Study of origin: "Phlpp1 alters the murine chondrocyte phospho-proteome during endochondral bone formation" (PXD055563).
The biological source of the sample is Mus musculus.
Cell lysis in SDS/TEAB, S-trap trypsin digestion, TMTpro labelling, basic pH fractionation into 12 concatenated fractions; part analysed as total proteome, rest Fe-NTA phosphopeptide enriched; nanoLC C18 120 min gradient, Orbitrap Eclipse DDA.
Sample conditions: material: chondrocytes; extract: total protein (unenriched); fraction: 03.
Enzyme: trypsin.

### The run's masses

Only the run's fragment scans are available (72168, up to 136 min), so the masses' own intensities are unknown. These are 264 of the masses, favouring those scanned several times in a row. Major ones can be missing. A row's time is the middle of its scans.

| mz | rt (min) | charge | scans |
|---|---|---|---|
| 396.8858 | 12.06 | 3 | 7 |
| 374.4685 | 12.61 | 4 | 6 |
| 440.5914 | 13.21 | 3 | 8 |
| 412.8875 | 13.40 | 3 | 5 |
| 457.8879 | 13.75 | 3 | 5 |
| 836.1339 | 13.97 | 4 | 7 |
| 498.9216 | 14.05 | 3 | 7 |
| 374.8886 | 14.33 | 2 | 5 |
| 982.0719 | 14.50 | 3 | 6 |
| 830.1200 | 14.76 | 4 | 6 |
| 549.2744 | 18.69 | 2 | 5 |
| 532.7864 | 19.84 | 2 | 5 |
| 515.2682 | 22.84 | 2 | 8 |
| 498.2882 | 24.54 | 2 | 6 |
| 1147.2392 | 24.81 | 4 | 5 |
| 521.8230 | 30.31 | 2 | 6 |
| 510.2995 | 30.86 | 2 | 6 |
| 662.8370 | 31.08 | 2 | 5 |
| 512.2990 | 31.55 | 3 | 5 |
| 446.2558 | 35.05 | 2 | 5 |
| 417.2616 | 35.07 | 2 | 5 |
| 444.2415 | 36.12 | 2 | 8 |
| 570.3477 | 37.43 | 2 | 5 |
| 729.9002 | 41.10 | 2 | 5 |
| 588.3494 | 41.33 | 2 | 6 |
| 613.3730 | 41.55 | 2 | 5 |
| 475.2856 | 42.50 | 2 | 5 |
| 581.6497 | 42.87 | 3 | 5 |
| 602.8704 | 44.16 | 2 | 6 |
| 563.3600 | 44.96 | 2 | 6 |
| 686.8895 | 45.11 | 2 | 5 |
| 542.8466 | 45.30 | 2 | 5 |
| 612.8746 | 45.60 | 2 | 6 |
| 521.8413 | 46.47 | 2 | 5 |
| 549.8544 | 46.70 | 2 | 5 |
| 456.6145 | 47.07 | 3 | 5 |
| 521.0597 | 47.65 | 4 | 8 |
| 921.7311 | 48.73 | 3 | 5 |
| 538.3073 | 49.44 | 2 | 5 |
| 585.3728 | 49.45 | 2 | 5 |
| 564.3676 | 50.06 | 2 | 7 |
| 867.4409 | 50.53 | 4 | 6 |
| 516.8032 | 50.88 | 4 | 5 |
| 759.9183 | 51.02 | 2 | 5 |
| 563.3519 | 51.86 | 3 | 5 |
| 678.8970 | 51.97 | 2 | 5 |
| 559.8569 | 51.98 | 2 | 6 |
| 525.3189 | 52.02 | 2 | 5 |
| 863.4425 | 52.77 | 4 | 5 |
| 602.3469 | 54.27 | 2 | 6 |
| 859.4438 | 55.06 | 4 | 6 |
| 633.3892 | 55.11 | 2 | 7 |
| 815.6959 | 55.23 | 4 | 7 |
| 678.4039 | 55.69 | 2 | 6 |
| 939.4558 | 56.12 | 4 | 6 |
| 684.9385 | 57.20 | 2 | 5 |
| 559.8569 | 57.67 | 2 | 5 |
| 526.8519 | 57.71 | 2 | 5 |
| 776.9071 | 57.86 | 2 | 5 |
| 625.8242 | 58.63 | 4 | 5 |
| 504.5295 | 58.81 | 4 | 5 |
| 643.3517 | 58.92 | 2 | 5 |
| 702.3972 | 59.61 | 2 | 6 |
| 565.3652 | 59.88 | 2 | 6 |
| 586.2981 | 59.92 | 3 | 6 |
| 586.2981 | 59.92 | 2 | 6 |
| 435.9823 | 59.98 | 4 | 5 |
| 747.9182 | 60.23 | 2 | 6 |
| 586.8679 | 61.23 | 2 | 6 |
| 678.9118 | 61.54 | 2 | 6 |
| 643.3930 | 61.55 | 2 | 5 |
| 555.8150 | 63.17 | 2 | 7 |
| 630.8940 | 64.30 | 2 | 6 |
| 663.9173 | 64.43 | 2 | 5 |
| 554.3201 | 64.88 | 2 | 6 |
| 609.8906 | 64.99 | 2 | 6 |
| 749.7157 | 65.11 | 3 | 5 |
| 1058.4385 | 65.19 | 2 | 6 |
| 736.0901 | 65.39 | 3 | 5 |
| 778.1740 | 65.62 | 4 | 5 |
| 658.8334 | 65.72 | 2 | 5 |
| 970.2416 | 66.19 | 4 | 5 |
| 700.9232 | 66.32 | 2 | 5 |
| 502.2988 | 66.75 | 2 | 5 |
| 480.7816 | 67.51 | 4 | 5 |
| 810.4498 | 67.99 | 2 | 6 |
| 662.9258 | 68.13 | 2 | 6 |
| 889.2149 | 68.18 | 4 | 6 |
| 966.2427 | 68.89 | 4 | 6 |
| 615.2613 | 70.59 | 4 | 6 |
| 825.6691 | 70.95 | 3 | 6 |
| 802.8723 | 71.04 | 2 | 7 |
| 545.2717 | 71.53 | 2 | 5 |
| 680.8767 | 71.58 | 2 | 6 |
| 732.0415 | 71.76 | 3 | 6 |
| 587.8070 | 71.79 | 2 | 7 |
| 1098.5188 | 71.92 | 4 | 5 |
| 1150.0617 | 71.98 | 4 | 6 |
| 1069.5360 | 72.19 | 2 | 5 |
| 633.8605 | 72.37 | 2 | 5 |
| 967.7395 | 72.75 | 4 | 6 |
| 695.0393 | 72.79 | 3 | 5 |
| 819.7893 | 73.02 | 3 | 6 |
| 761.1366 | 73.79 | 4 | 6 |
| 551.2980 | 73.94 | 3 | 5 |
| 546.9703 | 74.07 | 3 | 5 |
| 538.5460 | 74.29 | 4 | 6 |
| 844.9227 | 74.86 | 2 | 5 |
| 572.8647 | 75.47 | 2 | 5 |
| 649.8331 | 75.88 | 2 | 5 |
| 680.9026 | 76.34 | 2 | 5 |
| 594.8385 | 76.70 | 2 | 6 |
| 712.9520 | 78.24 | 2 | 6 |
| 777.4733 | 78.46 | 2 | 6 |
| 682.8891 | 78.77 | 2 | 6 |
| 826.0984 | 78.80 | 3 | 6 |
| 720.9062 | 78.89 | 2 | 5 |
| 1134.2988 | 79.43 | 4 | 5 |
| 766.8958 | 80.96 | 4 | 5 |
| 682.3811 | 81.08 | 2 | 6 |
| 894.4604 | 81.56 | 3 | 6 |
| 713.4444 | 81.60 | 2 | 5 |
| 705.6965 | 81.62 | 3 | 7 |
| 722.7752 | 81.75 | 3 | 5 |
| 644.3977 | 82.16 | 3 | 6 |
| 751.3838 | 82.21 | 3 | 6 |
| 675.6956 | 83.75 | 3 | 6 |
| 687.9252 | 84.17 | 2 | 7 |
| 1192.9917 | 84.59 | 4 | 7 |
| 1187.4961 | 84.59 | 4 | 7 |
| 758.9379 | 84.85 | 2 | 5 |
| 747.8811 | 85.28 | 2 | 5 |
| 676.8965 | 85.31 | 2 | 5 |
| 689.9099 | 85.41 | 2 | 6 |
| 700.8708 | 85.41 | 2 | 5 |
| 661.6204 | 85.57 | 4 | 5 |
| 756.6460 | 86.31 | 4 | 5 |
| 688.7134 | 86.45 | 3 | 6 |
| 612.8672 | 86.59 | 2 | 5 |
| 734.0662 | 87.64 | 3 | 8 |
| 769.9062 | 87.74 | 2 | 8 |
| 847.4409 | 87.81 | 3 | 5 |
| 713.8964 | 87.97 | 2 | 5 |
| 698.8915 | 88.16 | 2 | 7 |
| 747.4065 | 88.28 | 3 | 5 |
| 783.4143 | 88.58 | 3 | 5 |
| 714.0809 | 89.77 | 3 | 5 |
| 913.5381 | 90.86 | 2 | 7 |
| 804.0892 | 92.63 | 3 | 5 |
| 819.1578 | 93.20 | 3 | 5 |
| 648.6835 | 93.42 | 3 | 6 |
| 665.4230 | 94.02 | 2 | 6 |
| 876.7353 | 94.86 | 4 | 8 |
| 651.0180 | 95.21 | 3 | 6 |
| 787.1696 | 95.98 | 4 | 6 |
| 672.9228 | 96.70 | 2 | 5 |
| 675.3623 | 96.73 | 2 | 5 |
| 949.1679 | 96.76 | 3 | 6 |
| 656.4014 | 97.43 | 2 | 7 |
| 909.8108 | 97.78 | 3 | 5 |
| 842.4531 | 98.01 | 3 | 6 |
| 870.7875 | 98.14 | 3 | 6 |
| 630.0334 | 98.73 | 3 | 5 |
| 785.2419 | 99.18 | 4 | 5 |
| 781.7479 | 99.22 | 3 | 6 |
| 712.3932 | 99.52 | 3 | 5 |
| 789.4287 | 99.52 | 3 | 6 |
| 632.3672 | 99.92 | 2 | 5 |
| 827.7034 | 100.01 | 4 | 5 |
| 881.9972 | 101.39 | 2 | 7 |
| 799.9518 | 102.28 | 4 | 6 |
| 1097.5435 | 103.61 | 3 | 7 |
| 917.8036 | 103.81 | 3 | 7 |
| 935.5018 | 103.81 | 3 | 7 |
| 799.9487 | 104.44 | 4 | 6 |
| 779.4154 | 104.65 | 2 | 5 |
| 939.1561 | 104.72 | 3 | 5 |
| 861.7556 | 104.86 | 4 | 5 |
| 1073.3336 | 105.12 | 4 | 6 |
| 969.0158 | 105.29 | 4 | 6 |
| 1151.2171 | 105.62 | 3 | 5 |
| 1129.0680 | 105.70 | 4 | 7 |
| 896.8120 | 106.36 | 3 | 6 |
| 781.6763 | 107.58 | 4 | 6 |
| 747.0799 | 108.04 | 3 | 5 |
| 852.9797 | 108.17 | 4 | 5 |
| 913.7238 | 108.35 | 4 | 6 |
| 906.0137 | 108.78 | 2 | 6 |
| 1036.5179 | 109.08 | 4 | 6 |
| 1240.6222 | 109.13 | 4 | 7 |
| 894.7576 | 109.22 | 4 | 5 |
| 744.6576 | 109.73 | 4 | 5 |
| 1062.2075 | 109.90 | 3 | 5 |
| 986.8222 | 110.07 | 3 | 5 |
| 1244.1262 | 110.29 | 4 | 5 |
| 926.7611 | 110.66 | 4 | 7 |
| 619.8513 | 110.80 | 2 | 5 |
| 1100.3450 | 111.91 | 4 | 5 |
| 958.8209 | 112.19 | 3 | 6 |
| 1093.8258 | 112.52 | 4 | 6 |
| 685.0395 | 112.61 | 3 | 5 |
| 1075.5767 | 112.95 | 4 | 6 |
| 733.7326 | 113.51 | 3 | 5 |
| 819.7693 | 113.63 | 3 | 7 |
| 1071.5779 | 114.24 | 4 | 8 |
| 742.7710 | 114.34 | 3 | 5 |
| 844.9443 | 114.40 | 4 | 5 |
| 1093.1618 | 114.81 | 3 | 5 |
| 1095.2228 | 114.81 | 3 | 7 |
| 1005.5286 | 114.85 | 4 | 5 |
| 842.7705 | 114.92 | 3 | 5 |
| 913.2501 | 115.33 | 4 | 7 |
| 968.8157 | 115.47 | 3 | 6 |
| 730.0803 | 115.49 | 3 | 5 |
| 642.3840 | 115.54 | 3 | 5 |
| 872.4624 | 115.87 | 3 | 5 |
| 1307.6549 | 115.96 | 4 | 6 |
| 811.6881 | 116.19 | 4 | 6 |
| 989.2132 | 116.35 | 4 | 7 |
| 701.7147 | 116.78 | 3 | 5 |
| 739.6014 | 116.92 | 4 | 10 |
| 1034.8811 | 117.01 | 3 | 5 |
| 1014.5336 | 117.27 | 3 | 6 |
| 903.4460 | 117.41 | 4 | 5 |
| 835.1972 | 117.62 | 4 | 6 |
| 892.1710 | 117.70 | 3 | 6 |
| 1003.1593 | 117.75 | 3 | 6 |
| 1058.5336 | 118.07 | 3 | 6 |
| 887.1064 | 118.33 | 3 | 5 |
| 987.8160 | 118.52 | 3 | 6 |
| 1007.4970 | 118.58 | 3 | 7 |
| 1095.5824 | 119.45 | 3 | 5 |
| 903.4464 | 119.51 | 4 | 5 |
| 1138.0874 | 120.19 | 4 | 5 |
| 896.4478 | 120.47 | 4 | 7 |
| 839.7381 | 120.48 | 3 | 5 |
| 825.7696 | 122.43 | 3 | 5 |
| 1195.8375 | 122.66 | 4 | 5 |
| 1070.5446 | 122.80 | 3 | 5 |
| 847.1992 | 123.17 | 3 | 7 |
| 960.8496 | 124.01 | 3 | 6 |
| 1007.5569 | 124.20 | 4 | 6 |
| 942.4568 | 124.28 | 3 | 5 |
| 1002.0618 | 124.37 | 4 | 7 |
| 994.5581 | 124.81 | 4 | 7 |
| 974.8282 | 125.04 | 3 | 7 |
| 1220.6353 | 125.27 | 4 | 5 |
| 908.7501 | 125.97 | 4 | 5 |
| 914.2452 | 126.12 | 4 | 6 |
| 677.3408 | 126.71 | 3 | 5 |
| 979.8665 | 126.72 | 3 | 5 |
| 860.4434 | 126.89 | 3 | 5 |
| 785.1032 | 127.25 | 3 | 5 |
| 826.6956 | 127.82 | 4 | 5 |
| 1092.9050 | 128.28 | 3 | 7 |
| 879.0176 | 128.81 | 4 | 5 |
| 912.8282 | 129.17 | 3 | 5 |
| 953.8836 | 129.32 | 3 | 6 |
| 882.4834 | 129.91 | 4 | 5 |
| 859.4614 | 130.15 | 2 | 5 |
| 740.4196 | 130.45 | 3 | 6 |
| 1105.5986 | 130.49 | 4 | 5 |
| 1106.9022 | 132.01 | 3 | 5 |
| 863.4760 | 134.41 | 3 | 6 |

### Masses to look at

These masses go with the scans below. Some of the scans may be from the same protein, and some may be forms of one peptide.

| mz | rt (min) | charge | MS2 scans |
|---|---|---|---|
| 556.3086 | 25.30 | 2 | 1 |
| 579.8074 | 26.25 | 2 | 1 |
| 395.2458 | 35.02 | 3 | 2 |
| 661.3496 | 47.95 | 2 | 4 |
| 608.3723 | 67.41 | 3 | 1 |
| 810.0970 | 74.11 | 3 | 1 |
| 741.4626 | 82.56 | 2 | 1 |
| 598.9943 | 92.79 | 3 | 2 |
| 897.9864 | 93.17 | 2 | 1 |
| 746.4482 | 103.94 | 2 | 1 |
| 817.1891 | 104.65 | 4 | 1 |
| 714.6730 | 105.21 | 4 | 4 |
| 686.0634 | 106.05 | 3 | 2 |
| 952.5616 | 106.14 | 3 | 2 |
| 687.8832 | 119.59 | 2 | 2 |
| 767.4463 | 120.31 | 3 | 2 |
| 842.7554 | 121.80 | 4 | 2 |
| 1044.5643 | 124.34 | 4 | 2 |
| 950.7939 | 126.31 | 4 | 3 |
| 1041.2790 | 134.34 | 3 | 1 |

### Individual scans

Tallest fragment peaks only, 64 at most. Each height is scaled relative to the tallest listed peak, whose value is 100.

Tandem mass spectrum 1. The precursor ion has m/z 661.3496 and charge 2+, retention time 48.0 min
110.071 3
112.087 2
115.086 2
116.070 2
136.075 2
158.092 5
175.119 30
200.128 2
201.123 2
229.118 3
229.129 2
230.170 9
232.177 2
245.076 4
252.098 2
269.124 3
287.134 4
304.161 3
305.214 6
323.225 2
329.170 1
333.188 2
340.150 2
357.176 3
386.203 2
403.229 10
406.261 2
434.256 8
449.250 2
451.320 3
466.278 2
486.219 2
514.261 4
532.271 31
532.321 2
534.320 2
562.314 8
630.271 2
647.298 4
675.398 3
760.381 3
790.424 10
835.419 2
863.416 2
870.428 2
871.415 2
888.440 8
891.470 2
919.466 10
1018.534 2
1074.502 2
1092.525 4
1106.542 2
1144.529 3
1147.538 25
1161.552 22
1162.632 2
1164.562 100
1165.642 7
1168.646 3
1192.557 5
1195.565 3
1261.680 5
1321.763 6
Assignments:
ion	m/z
immonium R-NH3	112.09
y1-NH3	158.09
y1	175.12
y2-NH3	287.13
y2	304.16
tag ion	305.21
int(QLD)	357.18
y3-NH3	386.20
y3	403.23
a1	406.26
b1	434.26
int(QLDE)	486.22
y4-H2O	514.26
y4	532.27
a2	534.32
b2	562.31
y5-NH3	630.27
y5	647.30
b3	675.40
y6	760.38
b4	790.42
y7-H2O	870.43
y7-NH3	871.42
y7	888.44
a5	891.47
b5	919.47
b6	1018.53
Proposed sequence: [+304.2071]-EQLDEVER (99%)
Protein: Intersectin-1 (Itsn1, Q9Z0R4)

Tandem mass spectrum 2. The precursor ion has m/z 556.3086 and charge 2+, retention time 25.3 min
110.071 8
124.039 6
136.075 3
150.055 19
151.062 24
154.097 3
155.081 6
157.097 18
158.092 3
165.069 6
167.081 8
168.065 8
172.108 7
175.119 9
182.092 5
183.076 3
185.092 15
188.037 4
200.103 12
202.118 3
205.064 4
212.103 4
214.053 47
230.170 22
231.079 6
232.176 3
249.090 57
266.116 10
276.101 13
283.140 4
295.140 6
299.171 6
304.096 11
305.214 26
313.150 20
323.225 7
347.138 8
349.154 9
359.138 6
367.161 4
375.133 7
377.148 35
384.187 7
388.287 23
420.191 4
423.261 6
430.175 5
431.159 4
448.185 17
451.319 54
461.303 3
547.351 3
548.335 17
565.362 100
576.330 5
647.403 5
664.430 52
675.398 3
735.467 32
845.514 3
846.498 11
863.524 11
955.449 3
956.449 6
Assignments:
ion	m/z
int(QA-CO)	172.11
b2-CH4SO	185.09
int(QA)	200.10
b2-H2O	231.08
b2	249.09
int(M[+15.9949]Q)	276.10
int(QAV)	299.17
tag ion	305.21
b3-CH4SO	313.15
int(M[+15.9949]QA)	347.14
a3	349.15
b3-H2O	359.14
b3	377.15
b4-CH4SO	384.19
a4	420.19
b4-H2O	430.18
b4-NH3	431.16
b4	448.19
y1	451.32
y2-H2O	547.35
y2-NH3	548.34
y2	565.36
y3-NH3	647.40
y3	664.43
y4	735.47
y5-NH3	846.50
y5	863.52
Proposed sequence: TM[+15.9949]QAVNK[+304.2071] (99%)
Protein: Charged multivesicular body protein 2b (Chmp2b, Q8BJF9)

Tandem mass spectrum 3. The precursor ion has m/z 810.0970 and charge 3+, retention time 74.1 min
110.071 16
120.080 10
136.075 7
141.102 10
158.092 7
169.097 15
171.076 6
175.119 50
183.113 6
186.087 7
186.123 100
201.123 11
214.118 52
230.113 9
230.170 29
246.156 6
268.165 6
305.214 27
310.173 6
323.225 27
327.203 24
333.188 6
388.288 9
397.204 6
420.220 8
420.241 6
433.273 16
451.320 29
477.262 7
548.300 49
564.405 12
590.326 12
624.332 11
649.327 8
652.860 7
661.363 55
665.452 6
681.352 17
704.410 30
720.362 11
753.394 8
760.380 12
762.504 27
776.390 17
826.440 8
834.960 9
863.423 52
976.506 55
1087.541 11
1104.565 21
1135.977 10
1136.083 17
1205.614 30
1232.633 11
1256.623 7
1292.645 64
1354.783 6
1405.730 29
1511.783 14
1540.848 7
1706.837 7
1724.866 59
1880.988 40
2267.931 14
Assignments:
ion	m/z
immonium F	120.08
y1-NH3	158.09
y1	175.12
y2	246.16
tag ion	305.21
b1	433.27
b2	548.30
y5-NH3	590.33
y6	704.41
b4	760.38
y12-NH3²⁺	826.44
y12²⁺	834.96
y9	1354.78
y11	1540.85
b10	1724.87
y14	1880.99
Proposed sequence: [+304.2071]-QDPDQGESMK[+304.2071]PLTFAR (99%)
Protein: Glycosyltransferase 8 domain-containing protein 1 (Glt8d1, Q6NSU3)

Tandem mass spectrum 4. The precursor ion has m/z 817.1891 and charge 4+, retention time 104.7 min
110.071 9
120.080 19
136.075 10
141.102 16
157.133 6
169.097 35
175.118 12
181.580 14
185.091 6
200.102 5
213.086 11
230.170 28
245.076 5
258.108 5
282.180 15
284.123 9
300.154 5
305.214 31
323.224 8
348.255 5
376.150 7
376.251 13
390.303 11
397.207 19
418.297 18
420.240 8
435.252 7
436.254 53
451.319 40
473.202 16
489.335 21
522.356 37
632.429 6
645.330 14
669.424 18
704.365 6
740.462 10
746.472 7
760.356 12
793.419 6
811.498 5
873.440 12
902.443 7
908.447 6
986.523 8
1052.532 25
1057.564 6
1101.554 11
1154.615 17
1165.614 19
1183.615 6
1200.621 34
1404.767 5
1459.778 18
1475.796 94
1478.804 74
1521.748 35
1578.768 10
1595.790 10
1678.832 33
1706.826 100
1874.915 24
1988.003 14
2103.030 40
Assignments:
ion	m/z
immonium F	120.08
immonium Y	136.08
int(PAL)	282.18
int(DPA)	284.12
int(ALD)	300.15
tag ion	305.21
int(PALD)	397.21
b1	420.24
y1	451.32
y2	522.36
y3	669.42
y4	740.46
y5	811.50
b14²⁺	902.44
b6	1052.53
b7	1165.61
b11	1521.75
b12	1578.77
a13	1678.83
b13	1706.83
b15	1874.92
b16	1988.00
b17	2103.03
Proposed sequence: [+304.2071]-DYTRPDLPSGDGQPALDPAIAAAFAK[+304.2071] (99%)
Protein: Polypyrimidine tract-binding protein 2 (Ptbp2, Q91Z31)
Probably mixed in: [+304.2071]-MPPYDEETQAIIDAAQEAR (3+), giving y1 175.12, y6 645.33, y7 760.36, b4 793.42, y8 873.44, b5 908.45, y9 986.52, y10 1057.56

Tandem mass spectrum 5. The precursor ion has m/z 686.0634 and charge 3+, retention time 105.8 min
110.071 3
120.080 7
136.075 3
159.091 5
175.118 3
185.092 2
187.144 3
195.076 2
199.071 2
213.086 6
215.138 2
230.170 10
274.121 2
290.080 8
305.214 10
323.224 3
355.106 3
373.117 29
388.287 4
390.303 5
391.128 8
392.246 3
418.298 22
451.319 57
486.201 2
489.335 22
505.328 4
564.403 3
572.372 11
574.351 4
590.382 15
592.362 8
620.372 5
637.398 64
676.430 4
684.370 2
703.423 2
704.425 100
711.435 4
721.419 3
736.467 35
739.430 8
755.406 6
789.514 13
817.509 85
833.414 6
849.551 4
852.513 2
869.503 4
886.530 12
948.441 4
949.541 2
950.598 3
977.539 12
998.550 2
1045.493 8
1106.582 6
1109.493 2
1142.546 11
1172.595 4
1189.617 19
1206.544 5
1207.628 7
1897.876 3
Assignments:
ion	m/z
immonium W	159.09
int(TI-CO)	187.14
int(TI)	215.14
int(IC[+57.0215])	274.12
int(C[+57.0215]E)	290.08
tag ion	305.21
int(C[+57.0215]ET-H2O)	373.12
a1	390.30
int(C[+57.0215]ET)	391.13
b1	418.30
y1	451.32
b2	489.34
b3-H2O	572.37
b3	590.38
y2-NH3	620.37
y2	637.40
a4	676.43
b4	704.43
y3	736.47
a5	789.51
b5	817.51
y4	849.55
a6	949.54
y5	950.60
b6	977.54
b7	1106.58
b8-H2O	1189.62
b8	1207.63
Proposed sequence: [+304.2071]-IATNIC[+57.0215]ETIVWK[+304.2071] (99%)
Protein: Protein transport protein Sec61 subunit alpha isoform 1 (Sec61a1, P61620) (or a close relative)

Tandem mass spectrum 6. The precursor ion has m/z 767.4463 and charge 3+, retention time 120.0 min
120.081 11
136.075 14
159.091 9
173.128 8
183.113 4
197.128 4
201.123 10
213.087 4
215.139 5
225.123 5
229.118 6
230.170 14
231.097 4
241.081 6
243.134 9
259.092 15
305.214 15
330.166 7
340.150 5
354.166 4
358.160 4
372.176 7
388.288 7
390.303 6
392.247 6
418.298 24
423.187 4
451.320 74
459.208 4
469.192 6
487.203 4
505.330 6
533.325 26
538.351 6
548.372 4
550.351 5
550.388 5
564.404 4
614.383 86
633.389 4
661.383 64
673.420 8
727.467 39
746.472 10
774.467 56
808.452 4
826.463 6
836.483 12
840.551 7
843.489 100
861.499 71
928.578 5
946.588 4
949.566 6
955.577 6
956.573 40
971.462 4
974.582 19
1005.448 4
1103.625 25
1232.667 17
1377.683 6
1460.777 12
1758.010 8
Assignments:
ion	m/z
immonium Y	136.08
int(IS-CO)	173.13
int(IS-H2O)	183.11
int(IS)	201.12
int(IE-CO)	215.14
int(IE-H2O)	225.12
int(LD)	229.12
int(EE-CO)	231.10
int(EE-H2O)	241.08
int(IE)	243.13
int(EE)	259.09
tag ion	305.21
int(SIE)	330.17
int(ELD-H2O)	340.15
int(IEE-H2O)	354.17
int(ELD)	358.16
int(IEE)	372.18
a1	390.30
b1	418.30
y1	451.32
int(SIEE)	459.21
int(EELD)	487.20
a2	505.33
b2	533.33
y2	614.38
a3	633.39
b3	661.38
y3	727.47
a4	746.47
b4	774.47
y4	840.55
b5-H2O	843.49
b5	861.50
a6	946.59
y5	955.58
b6-H2O	956.57
b6	974.58
b7	1103.63
b8	1232.67
b10	1460.78
Proposed sequence: [+304.2071]-IDQISIEELDIIYK[+304.2071] (99%)
Protein: Developmentally-regulated GTP-binding protein 1 (Drg1, P32233)

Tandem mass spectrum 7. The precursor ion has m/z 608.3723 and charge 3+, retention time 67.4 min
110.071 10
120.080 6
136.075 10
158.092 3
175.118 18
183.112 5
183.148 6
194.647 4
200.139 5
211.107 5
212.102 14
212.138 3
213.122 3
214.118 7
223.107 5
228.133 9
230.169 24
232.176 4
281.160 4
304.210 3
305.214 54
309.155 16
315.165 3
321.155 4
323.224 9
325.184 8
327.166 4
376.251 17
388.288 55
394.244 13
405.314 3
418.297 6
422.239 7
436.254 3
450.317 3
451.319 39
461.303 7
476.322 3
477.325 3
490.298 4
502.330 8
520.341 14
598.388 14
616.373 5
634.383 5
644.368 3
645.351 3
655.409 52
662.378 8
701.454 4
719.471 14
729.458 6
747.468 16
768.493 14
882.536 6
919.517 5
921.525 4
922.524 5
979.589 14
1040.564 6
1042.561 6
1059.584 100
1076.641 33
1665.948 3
Assignments:
ion	m/z
immonium F	120.08
a2	200.14
b2-NH3	211.11
b2	228.13
tag ion	305.21
int(PPN)	309.16
b3	315.17
int(PNI)	325.18
int(PPNI)	422.24
y1	451.32
y6²⁺	490.30
y2	598.39
int(NSK[+304.2071]-H2O)	616.37
int(NSK[+304.2071])	634.38
y3	655.41
a4	719.47
b4-H2O	729.46
b4	747.47
y4	768.49
y5	882.54
y6	979.59
y7	1076.64
Proposed sequence: LNSK[+304.2071]PPNIGFK[+304.2071] (99%)
Protein: Developmentally-regulated GTP-binding protein 1 (Drg1, P32233)

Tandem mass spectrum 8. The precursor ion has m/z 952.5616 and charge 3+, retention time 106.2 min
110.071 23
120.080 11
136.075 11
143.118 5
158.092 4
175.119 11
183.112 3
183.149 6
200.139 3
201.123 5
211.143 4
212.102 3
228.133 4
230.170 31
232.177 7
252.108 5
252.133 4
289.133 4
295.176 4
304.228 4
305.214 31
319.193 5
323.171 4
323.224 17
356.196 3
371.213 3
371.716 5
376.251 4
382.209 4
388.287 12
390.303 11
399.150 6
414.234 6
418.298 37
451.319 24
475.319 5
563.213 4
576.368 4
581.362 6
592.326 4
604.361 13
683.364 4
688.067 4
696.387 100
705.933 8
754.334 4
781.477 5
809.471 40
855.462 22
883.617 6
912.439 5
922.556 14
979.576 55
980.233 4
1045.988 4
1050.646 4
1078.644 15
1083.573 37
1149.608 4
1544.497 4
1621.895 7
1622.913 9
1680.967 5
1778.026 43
Assignments:
ion	m/z
immonium Y	136.08
int(PPG)	252.13
tag ion	305.21
int(PPGA)	323.17
a1	390.30
b1	418.30
y1	451.32
b2	581.36
b3	696.39
a4	781.48
b4	809.47
y2	883.62
b5	922.56
b6	979.58
a7	1050.65
b7	1078.64
y10	1680.97
y11	1778.03
Proposed sequence: [+304.2071]-LYDILGVPPGASENELK[+304.2071]K[+304.2071] (99%)
Protein: DnaJ homolog subfamily A member 2 (Dnaja2, Q9QYJ0)

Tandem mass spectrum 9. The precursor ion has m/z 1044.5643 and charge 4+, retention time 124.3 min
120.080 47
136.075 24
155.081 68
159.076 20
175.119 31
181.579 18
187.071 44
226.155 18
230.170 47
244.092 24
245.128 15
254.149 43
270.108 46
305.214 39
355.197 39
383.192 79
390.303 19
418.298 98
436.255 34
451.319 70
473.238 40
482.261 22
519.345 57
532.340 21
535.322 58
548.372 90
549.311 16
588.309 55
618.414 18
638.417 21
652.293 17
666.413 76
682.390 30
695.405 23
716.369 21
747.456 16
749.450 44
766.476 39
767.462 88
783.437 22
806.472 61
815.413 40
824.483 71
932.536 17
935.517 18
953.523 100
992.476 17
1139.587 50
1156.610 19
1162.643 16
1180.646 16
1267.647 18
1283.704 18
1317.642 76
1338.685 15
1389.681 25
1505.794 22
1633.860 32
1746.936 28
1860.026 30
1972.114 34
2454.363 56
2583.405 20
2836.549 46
Assignments:
ion	m/z
immonium F	120.08
int(PG)	155.08
int(TG)	159.08
y1	175.12
int(GE)	187.07
int(DQ)	244.09
int(PGV)	254.15
int(PGD)	270.11
tag ion	305.21
int(PGVE)	383.19
a1	390.30
b1	418.30
int(PGDIV)	482.26
b2	519.35
y4	549.31
a3	638.42
b3	666.41
b4-H2O	749.45
b4	767.46
b5-H2O	806.47
y6	815.41
b5	824.48
b6-H2O	935.52
b6	953.52
b8	1139.59
b9	1267.65
y19-NH3²⁺	1283.70
b10	1338.69
y9	1505.79
y10	1633.86
y11	1746.94
y12	1860.03
y18	2454.36
y19	2583.41
y22	2836.55
Proposed sequence: [+304.2071]-ITFTGEADQAPGVEPGDIVLLLQEK[+304.2071]EHEVFQR picked at isotope +1 (99%)
Protein: DnaJ homolog subfamily A member 2 (Dnaja2, Q9QYJ0)

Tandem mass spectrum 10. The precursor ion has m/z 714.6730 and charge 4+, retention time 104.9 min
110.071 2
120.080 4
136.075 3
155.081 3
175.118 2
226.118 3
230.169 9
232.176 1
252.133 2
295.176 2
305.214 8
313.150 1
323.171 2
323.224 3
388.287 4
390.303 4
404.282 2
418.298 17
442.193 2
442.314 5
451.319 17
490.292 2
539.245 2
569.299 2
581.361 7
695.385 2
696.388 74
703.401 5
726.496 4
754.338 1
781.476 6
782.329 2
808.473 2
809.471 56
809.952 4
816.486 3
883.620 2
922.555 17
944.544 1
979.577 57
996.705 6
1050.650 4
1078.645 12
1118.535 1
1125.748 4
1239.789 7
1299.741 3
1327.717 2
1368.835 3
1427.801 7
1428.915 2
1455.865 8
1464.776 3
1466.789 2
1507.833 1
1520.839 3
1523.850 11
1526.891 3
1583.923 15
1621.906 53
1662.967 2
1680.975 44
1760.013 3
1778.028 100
Same neutral mass as scan 8, in a different charge state. The peaks in common include scan 8's b4, b5, b6, b7, y1, y2, y10 and y11.
Assignments:
ion	m/z
immonium Y	136.08
int(PG)	155.08
int(PGA)	226.12
int(PPG)	252.13
tag ion	305.21
int(PGAS)	313.15
int(PPGA)	323.17
a1	390.30
b1	418.30
int(PGASE)	442.19
y2²⁺	442.31
y1	451.32
int(PPGASE)	539.25
b2	581.36
b3	696.39
a4	781.48
b4	809.47
y2	883.62
b5	922.56
b6	979.58
y3	996.71
a7	1050.65
b7	1078.65
y4	1125.75
y5	1239.79
y6	1368.84
y7	1455.87
y8	1526.89
y9	1583.92
y10-H2O	1662.97
y10	1680.98
y11-H2O	1760.01
y11	1778.03
Proposed sequence: [+304.2071]-LYDILGVPPGASENELK[+304.2071]K[+304.2071] (99%)
Protein: DnaJ homolog subfamily A member 2 (Dnaja2, Q9QYJ0)

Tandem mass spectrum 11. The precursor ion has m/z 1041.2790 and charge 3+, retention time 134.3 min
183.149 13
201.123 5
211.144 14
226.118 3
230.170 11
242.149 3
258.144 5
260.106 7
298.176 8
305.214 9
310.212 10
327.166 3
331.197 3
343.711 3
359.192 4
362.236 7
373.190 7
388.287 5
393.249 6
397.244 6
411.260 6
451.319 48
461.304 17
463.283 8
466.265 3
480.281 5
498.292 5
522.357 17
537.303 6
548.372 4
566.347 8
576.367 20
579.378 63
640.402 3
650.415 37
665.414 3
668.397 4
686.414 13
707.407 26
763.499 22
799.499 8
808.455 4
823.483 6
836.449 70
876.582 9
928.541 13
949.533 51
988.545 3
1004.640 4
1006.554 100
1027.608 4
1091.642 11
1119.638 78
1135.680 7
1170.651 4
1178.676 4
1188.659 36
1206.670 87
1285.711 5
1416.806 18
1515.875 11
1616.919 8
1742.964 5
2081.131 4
Assignments:
ion	m/z
int(PI-CO)	183.15
int(IS)	201.12
int(PI)	211.14
int(QL)	242.15
int(GIS)	258.14
int(MQ)	260.11
int(ISP)	298.18
tag ion	305.21
int(PIV)	310.21
int(TSGL)	359.19
b1	362.24
int(IMQ)	373.19
int(SPIV)	397.24
int(ISPI)	411.26
y1	451.32
b2	463.28
int(PIVTS)	498.29
y2	522.36
a3	548.37
b3	576.37
y3	579.38
y4	650.42
b4	707.41
y5	763.50
a5	808.46
b5	836.45
y6	876.58
b6	949.53
b7-H2O	988.55
y7	1004.64
b7	1006.55
a8	1091.64
b8	1119.64
y8	1135.68
a9	1178.68
b9-H2O	1188.66
b9	1206.67
b10-H2O	1285.71
b11	1416.81
b12	1515.88
b13	1616.92
b15-H2O	1742.96
Proposed sequence: [+304.2071]-GTLMELGISPIVTSGLIMQLLAGAK[+304.2071] (99%)
Protein: Protein transport protein Sec61 subunit alpha isoform 1 (Sec61a1, P61620) (or a close relative)

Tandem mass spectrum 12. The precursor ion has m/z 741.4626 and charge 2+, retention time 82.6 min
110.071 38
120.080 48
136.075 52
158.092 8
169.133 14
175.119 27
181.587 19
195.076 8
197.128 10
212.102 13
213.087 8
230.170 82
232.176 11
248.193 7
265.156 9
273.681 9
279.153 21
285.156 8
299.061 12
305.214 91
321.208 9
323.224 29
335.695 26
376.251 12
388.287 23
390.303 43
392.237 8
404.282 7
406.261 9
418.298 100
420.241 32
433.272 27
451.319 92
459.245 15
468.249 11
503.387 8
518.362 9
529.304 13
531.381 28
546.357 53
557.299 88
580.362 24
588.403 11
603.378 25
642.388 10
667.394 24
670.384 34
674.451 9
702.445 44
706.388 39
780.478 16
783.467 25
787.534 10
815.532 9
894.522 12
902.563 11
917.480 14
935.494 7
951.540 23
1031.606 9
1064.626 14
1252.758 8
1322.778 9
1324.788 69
Assignments:
ion	m/z
int(IGN)	285.16
tag ion	305.21
a1	390.30
b1	418.30
y1	451.32
a2	503.39
b2	531.38
y2	580.36
b3	588.40
y3	667.39
a4	674.45
b4	702.45
y4	780.48
a5	787.53
b5	815.53
y5	894.52
b6	902.56
y6	951.54
b7	1031.61
y7	1064.63
Proposed sequence: [+304.2071]-LIGNLSEK[+304.2071] (99%)
Protein: Cytoskeleton-associated protein 5 (Ckap5, A2AGT5)

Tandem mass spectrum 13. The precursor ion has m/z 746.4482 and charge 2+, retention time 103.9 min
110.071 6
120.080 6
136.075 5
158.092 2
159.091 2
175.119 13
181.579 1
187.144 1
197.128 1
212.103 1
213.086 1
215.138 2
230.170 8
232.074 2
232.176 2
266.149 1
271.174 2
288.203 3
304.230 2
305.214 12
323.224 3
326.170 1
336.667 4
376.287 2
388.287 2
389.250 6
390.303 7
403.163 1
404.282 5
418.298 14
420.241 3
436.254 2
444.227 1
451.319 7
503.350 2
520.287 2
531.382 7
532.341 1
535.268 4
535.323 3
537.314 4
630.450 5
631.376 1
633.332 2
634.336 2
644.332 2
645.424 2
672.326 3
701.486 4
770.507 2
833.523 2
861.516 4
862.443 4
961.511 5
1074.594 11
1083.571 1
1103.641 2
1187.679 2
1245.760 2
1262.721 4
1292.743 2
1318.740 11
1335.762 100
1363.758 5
Assignments:
ion	m/z
y1-NH3	158.09
y1	175.12
y2-NH3	271.17
y2	288.20
tag ion	305.21
y3	389.25
a1	390.30
int(C[+57.0215]IE)	403.16
b1	418.30
int(IVAC[+57.0215])	444.23
b2	531.38
b3	630.45
y5	631.38
b4	701.49
a5	833.52
b5	861.52
y7	862.44
y8	961.51
y9	1074.59
b7	1103.64
Proposed sequence: [+304.2071]-IIVAC[+57.0215]IETLR (99%)
Protein: Cytoskeleton-associated protein 5 (Ckap5, A2AGT5)

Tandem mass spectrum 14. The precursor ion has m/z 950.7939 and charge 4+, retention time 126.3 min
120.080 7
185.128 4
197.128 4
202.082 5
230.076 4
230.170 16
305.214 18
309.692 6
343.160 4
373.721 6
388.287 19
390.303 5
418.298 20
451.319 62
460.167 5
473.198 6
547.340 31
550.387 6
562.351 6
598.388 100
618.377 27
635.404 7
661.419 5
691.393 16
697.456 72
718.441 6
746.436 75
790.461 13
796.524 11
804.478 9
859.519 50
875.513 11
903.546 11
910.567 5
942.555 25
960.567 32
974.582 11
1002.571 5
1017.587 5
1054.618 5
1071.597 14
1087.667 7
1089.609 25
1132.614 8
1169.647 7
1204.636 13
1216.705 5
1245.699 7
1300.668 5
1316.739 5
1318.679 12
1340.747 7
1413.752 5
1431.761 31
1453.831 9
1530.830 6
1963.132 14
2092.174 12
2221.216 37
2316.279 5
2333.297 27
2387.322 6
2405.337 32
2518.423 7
Assignments:
ion	m/z
immonium F	120.08
int(LA)	185.13
int(SN)	202.08
int(N[+0.9840]N)	230.08
tag ion	305.21
int(N[+0.9840]NI)	343.16
a1	390.30
b1	418.30
y1	451.32
int(TEN[+0.9840]N)	460.17
b2	547.34
int(K[+304.2071]E)	562.35
y2	598.39
b3	618.38
int(VK[+304.2071]E)	661.42
int(K[+304.2071]EE)	691.39
y3	697.46
a4	718.44
b4	746.44
int(VK[+304.2071]EE)	790.46
y4	796.52
int(K[+304.2071]EEL)	804.48
b5	859.52
y5	910.57
b6-H2O	942.56
b6	960.57
y7	1054.62
b7-H2O	1071.60
b7	1089.61
y8	1169.65
b8	1204.64
b9-H2O	1300.67
b9	1318.68
b10-H2O	1413.75
b10	1431.76
b11	1530.83
b12	1963.13
b13	2092.17
b14	2221.22
b15-H2O	2316.28
b16-H2O	2387.32
b16	2405.34
b17	2518.42
Proposed sequence: [+304.2071]-LEAQLTEN[+0.9840]NIVK[+304.2071]EELALLDGSNVVFK[+304.2071] (95%) / [+304.2071]-LEAQLTENN[+0.9840]IVK[+304.2071]EELALLDGSNVVFK[+304.2071] (5%)
Protein: Prefoldin subunit 6 (Pfdn6, Q03958)

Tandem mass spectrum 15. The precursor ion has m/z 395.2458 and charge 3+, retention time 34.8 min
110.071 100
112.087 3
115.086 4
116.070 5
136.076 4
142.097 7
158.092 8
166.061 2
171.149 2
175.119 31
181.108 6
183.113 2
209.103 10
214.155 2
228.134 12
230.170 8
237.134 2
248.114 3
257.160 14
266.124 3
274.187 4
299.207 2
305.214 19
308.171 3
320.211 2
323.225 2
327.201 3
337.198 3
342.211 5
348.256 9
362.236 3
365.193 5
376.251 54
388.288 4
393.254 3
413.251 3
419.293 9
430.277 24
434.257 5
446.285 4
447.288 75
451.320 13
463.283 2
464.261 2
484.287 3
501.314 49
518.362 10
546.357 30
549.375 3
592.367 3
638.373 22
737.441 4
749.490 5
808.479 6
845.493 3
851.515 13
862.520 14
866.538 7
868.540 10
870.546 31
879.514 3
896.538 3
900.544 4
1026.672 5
Assignments:
ion	m/z
immonium H	110.07
immonium R-NH3	112.09
y1-NH3	158.09
y1	175.12
int(HA-CO)	181.11
int(HA)	209.10
int(AGV)	228.13
int(VH)	237.13
y2-NH3	257.16
int(HAG)	266.12
y2	274.19
tag ion	305.21
int(AVH)	308.17
int(AGVV)	327.20
b4²⁺	342.21
a1	348.26
int(VHAG)	365.19
b1	376.25
y4-NH3	413.25
a2	419.29
y4	430.28
b2	447.29
y5-NH3	484.29
y5	501.31
a3	518.36
b3	546.36
p²⁺	592.37
y6	638.37
y7	737.44
y8	808.48
Proposed sequence: [+304.2071]-AAVHAGVVR (99%)
Protein: Cysteine-rich secretory protein LCCL domain-containing 1 (Crispld1, Q8CGD2)

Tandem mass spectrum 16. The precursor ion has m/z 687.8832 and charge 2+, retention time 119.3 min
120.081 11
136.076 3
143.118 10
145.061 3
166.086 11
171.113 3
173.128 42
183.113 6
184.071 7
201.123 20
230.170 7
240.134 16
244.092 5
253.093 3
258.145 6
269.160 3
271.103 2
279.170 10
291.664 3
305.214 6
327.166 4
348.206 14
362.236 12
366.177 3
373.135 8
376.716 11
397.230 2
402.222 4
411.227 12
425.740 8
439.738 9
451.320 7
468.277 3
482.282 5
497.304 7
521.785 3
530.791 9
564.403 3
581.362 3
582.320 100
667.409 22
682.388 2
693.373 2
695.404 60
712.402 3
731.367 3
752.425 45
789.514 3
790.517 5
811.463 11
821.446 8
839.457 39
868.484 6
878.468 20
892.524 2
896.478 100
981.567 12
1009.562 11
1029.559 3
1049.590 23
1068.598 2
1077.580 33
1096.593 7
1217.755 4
Assignments:
ion	m/z
immonium F	120.08
immonium Y	136.08
int(GL-CO)	143.12
int(GS)	145.06
y1	166.09
int(GL)	171.11
int(IS-CO)	173.13
int(IS-H2O)	183.11
int(IS)	201.12
int(LGS-H2O)	240.13
int(LGS)	258.15
y2	279.17
tag ion	305.21
b1	362.24
a2	497.30
b3	582.32
a4	667.41
b4	695.40
b5	752.43
a6	811.46
b6-H2O	821.45
b6	839.46
a7	868.48
b7-H2O	878.47
b7	896.48
a8	981.57
b8	1009.56
a9	1068.60
b9	1096.59
Proposed sequence: [+304.2071]-GYGLGSGISLF (99%)
Protein: Protein transport protein Sec61 subunit alpha isoform 1 (Sec61a1, P61620) (or a close relative)

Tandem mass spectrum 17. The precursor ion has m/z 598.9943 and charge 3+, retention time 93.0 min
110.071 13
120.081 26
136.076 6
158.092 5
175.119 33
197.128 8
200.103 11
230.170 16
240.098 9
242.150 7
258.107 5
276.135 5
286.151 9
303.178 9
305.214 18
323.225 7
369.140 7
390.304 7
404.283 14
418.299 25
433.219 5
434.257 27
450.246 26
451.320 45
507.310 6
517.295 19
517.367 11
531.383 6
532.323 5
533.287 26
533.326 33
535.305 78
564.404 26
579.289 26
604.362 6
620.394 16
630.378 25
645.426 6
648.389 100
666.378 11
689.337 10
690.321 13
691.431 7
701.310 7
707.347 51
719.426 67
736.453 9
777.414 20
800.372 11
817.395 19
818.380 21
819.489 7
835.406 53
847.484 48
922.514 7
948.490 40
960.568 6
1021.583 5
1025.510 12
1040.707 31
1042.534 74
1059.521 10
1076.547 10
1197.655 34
Assignments:
ion	m/z
immonium F	120.08
y1-NH3	158.09
y1	175.12
int(AQ)	200.10
int(QE-H2O)	240.10
int(QL)	242.15
int(QE)	258.11
int(FQ)	276.14
y2-NH3	286.15
y2	303.18
tag ion	305.21
y3-NH3	433.22
b1	434.26
y3	450.25
a2	507.31
b2-H2O	517.30
b2	535.31
y4	579.29
a3	620.39
b3-H2O	630.38
b3	648.39
y5-H2O	689.34
y5-NH3	690.32
a4	691.43
y5	707.35
b4	719.43
y6-H2O	817.40
y6-NH3	818.38
a5	819.49
y6	835.41
b5	847.48
y7	948.49
b6	960.57
y8-NH3	1059.52
y8	1076.55
Proposed sequence: [+304.2071]-ETLAQLQQEFQR (99%)
Protein: Prefoldin subunit 6 (Pfdn6, Q03958)

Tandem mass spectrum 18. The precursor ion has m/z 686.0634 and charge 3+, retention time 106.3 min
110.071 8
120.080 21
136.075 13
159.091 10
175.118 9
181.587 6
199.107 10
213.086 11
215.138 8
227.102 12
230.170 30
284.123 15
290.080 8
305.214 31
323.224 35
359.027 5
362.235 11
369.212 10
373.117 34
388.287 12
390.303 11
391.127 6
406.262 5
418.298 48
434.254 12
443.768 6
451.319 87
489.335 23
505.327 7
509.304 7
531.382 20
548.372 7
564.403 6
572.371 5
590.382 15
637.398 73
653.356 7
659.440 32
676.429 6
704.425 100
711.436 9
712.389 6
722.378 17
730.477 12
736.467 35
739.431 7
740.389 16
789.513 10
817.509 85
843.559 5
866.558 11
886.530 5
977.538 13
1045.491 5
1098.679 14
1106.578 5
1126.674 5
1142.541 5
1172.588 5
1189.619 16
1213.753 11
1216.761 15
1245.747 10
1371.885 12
The same precursor as scan 5. Recurring here: that scan's b3, b4, b5, b6, b7, y1, y2 and y3.
Assignments:
ion	m/z
immonium W	159.09
int(TI)	215.14
int(C[+57.0215]E)	290.08
tag ion	305.21
int(C[+57.0215]ET-H2O)	373.12
a1	390.30
int(C[+57.0215]ET)	391.13
b1	418.30
y1	451.32
b2	489.34
b3-H2O	572.37
b3	590.38
y2	637.40
a4	676.43
b4	704.43
y3	736.47
a5	789.51
b5	817.51
b6	977.54
b7	1106.58
b8-H2O	1189.62
Proposed sequence: [+304.2071]-IATNIC[+57.0215]ETIVWK[+304.2071] (99%)
Protein: Protein transport protein Sec61 subunit alpha isoform 1 (Sec61a1, P61620) (or a close relative)

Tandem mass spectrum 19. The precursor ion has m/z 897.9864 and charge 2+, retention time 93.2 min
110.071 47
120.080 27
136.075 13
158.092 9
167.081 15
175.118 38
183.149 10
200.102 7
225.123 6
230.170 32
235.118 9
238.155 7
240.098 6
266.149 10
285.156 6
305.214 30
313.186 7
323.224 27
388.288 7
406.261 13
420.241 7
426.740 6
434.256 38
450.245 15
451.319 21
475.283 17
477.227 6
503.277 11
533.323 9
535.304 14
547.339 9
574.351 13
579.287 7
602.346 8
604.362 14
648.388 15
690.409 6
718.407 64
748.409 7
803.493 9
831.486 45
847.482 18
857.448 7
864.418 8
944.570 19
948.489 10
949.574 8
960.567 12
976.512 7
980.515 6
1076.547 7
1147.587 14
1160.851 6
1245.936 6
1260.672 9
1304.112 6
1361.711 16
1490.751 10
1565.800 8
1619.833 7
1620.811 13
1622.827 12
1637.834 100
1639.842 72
Same neutral mass as scan 17, in a different charge state and at about the same time. Recurring here: scan 17's b3, b5, b6, y1, y3, y4, y7 and y8.
Assignments:
ion	m/z
immonium F	120.08
y1-NH3	158.09
y1	175.12
tag ion	305.21
int(LAQ)	313.19
a1	406.26
b1	434.26
y3	450.25
b2	535.30
y4	579.29
b3	648.39
b5	847.48
y7	948.49
b6	960.57
y8	1076.55
y9	1147.59
y10	1260.67
y11	1361.71
Proposed sequence: [+304.2071]-ETLAQLQQEFQR (99%)
Protein: Prefoldin subunit 6 (Pfdn6, Q03958)

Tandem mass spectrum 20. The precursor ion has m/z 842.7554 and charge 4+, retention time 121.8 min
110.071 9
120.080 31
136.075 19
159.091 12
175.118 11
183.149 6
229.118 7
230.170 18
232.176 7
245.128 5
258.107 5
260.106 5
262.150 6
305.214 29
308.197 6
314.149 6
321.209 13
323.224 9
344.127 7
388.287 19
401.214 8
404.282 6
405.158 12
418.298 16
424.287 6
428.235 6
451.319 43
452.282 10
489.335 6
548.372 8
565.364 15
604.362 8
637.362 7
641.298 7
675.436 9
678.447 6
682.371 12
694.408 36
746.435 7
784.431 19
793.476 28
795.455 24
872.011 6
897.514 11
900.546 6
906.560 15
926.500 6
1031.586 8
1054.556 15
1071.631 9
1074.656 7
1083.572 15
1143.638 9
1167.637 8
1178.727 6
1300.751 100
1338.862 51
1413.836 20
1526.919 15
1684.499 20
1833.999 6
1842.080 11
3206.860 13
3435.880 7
Assignments:
ion	m/z
immonium F	120.08
y1	175.12
int(EV)	229.12
int(PF)	245.13
int(C[+57.0215]V)	260.11
tag ion	305.21
y3	401.21
int(PFC[+57.0215])	405.16
a1	424.29
b1	452.28
b2	565.36
b3	694.41
b4	793.48
b9²⁺	872.01
int(PEIQK[+304.2071])	900.55
b5	906.56
y6	1074.66
y8	1300.75
b6	1338.86
y9	1413.84
y10	1526.92
p²⁺	1684.50
b10	1842.08
Proposed sequence: [+304.2071]-FLEVIK[+304.2071]PFC[+57.0215]VILPEIQK[+304.2071]PER (99%)
Protein: Protein transport protein Sec61 subunit alpha isoform 1 (Sec61a1, P61620)

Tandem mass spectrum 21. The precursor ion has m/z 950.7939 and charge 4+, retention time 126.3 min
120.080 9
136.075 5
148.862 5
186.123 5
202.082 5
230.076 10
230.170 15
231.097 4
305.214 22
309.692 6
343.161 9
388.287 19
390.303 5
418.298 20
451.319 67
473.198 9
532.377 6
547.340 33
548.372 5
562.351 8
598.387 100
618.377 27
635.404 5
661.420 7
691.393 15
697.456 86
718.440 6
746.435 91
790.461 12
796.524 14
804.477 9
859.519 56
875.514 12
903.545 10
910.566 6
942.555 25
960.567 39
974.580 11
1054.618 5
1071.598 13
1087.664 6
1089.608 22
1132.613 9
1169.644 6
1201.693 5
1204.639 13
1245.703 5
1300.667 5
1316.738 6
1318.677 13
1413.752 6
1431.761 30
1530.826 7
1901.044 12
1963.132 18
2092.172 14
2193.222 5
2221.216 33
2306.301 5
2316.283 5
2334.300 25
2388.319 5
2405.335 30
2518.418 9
The same precursor as scan 14 and at about the same time. Shared peaks include scan 14's b17, y1, y2, y3, y4, y5, y7 and y8.
Assignments:
ion	m/z
immonium F	120.08
int(SN)	202.08
int(N[+0.9840]N)	230.08
int(TE)	231.10
tag ion	305.21
int(N[+0.9840]NI)	343.16
a1	390.30
b1	418.30
y1	451.32
int(VK[+304.2071])	532.38
b2	547.34
int(K[+304.2071]E)	562.35
y2	598.39
b3	618.38
int(VK[+304.2071]E)	661.42
int(K[+304.2071]EE)	691.39
y3	697.46
a4	718.44
b4	746.44
int(VK[+304.2071]EE)	790.46
y4	796.52
int(K[+304.2071]EEL)	804.48
b5	859.52
y5	910.57
b6-H2O	942.56
b6	960.57
y7	1054.62
b7-H2O	1071.60
b7	1089.61
y8	1169.64
b8	1204.64
b9-H2O	1300.67
b9	1318.68
b10-H2O	1413.75
b10	1431.76
b11	1530.83
b12	1963.13
b13	2092.17
a14	2193.22
b14	2221.22
a15	2306.30
b15-H2O	2316.28
b15	2334.30
b16-NH3	2388.32
b16	2405.34
b17	2518.42
Proposed sequence: [+304.2071]-LEAQLTEN[+0.9840]NIVK[+304.2071]EELALLDGSNVVFK[+304.2071] (90%) / [+304.2071]-LEAQLTENN[+0.9840]IVK[+304.2071]EELALLDGSNVVFK[+304.2071] (5%)
Protein: Prefoldin subunit 6 (Pfdn6, Q03958)

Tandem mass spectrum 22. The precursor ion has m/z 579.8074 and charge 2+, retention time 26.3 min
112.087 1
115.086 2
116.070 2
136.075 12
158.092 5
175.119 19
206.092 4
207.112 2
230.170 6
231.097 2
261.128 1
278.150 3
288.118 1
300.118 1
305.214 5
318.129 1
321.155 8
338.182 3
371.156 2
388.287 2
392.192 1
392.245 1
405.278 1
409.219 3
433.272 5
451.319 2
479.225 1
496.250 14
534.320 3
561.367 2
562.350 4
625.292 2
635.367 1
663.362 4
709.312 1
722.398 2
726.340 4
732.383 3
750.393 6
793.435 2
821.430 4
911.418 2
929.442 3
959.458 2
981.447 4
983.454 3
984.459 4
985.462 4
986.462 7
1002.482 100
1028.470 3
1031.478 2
Assignments:
ion	m/z
immonium R-NH3	112.09
immonium Y	136.08
y1-NH3	158.09
y1	175.12
int(ESA)	288.12
int(TES-H2O)	300.12
tag ion	305.21
int(TES)	318.13
y2-NH3	321.16
y2	338.18
y3-NH3	392.19
a1	405.28
y3	409.22
b1	433.27
y4-NH3	479.23
y4	496.25
b2	534.32
y5	625.29
a3	635.37
b3	663.36
y6-NH3	709.31
a4	722.40
y6	726.34
b4-H2O	732.38
b4	750.39
a5	793.44
b5	821.43
Proposed sequence: [+304.2071]-QTESAYR (99%)
Protein: Chromodomain Y-like protein (Cdyl, Q9WTK2)

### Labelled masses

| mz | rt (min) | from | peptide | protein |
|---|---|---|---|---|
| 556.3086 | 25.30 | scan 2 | TM[+15.9949]QAVNK[+304.2071] | Chmp2b |
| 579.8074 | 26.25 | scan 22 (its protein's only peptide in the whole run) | [+304.2071]-QTESAYR | Cdyl (rests on one peptide) |
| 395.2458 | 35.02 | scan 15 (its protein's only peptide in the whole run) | [+304.2071]-AAVHAGVVR | Crispld1 (rests on one peptide) |
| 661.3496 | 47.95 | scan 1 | [+304.2071]-EQLDEVER | Itsn1 |
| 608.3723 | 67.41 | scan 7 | LNSK[+304.2071]PPNIGFK[+304.2071] | Drg1 |
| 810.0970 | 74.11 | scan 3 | [+304.2071]-QDPDQGESMK[+304.2071]PLTFAR | Glt8d1 |
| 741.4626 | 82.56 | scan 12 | [+304.2071]-LIGNLSEK[+304.2071] | Ckap5 |
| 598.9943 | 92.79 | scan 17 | [+304.2071]-ETLAQLQQEFQR | Pfdn6 |
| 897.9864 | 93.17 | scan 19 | [+304.2071]-ETLAQLQQEFQR | Pfdn6 |
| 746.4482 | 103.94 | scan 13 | [+304.2071]-IIVAC[+57.0215]IETLR | Ckap5 |
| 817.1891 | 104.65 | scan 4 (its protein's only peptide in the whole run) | [+304.2071]-DYTRPDLPSGDGQPALDPAIAAAFAK[+304.2071] | Ptbp2 (rests on one peptide) |
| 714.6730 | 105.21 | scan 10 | [+304.2071]-LYDILGVPPGASENELK[+304.2071]K[+304.2071] | Dnaja2 |
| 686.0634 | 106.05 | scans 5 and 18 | [+304.2071]-IATNIC[+57.0215]ETIVWK[+304.2071] | Sec61a1 (or a close relative) |
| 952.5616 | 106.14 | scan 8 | [+304.2071]-LYDILGVPPGASENELK[+304.2071]K[+304.2071] | Dnaja2 |
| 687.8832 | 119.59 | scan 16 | [+304.2071]-GYGLGSGISLF | Sec61a1 (or a close relative) |
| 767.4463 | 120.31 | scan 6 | [+304.2071]-IDQISIEELDIIYK[+304.2071] | Drg1 |
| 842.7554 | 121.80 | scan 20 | [+304.2071]-FLEVIK[+304.2071]PFC[+57.0215]VILPEIQK[+304.2071]PER | Sec61a1 |
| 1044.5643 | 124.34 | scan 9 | [+304.2071]-ITFTGEADQAPGVEPGDIVLLLQEK[+304.2071]EHEVFQR picked at isotope +1 | Dnaja2 |
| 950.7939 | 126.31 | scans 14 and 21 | [+304.2071]-LEAQLTEN[+0.9840]NIVK[+304.2071]EELALLDGSNVVFK[+304.2071] (site uncertain) | Pfdn6 |
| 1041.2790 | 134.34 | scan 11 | [+304.2071]-GTLMELGISPIVTSGLIMQLLAGAK[+304.2071] | Sec61a1 (or a close relative) |

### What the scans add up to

- Scans 5, 11, 16, 18 and 20: 4 peptides of Protein transport protein Sec61 subunit alpha isoform 1 (Sec61a1, P61620). These scans cover residues 5-24, 74-98 and 172-194 of its 476 residues. 3 of the peptides could also come from a close relative.
- Scans 6 and 7: 2 peptides of Developmentally-regulated GTP-binding protein 1 (Drg1, P32233). These scans cover residues 172-182 and 250-263 of its 367 residues.
- Scans 8, 9 and 10: 2 peptides of DnaJ homolog subfamily A member 2 (Dnaja2, Q9QYJ0). These scans cover residues 9-26 and 231-262 of its 412 residues.
- Scans 12 and 13: 2 peptides of Cytoskeleton-associated protein 5 (Ckap5, A2AGT5). These scans cover residues 140-149 and 1404-1411 of its 2032 residues.
- Scans 14, 17, 19 and 21: 2 peptides of Prefoldin subunit 6 (Pfdn6, Q03958). These scans cover residues 33-58 and 106-117 of its 127 residues.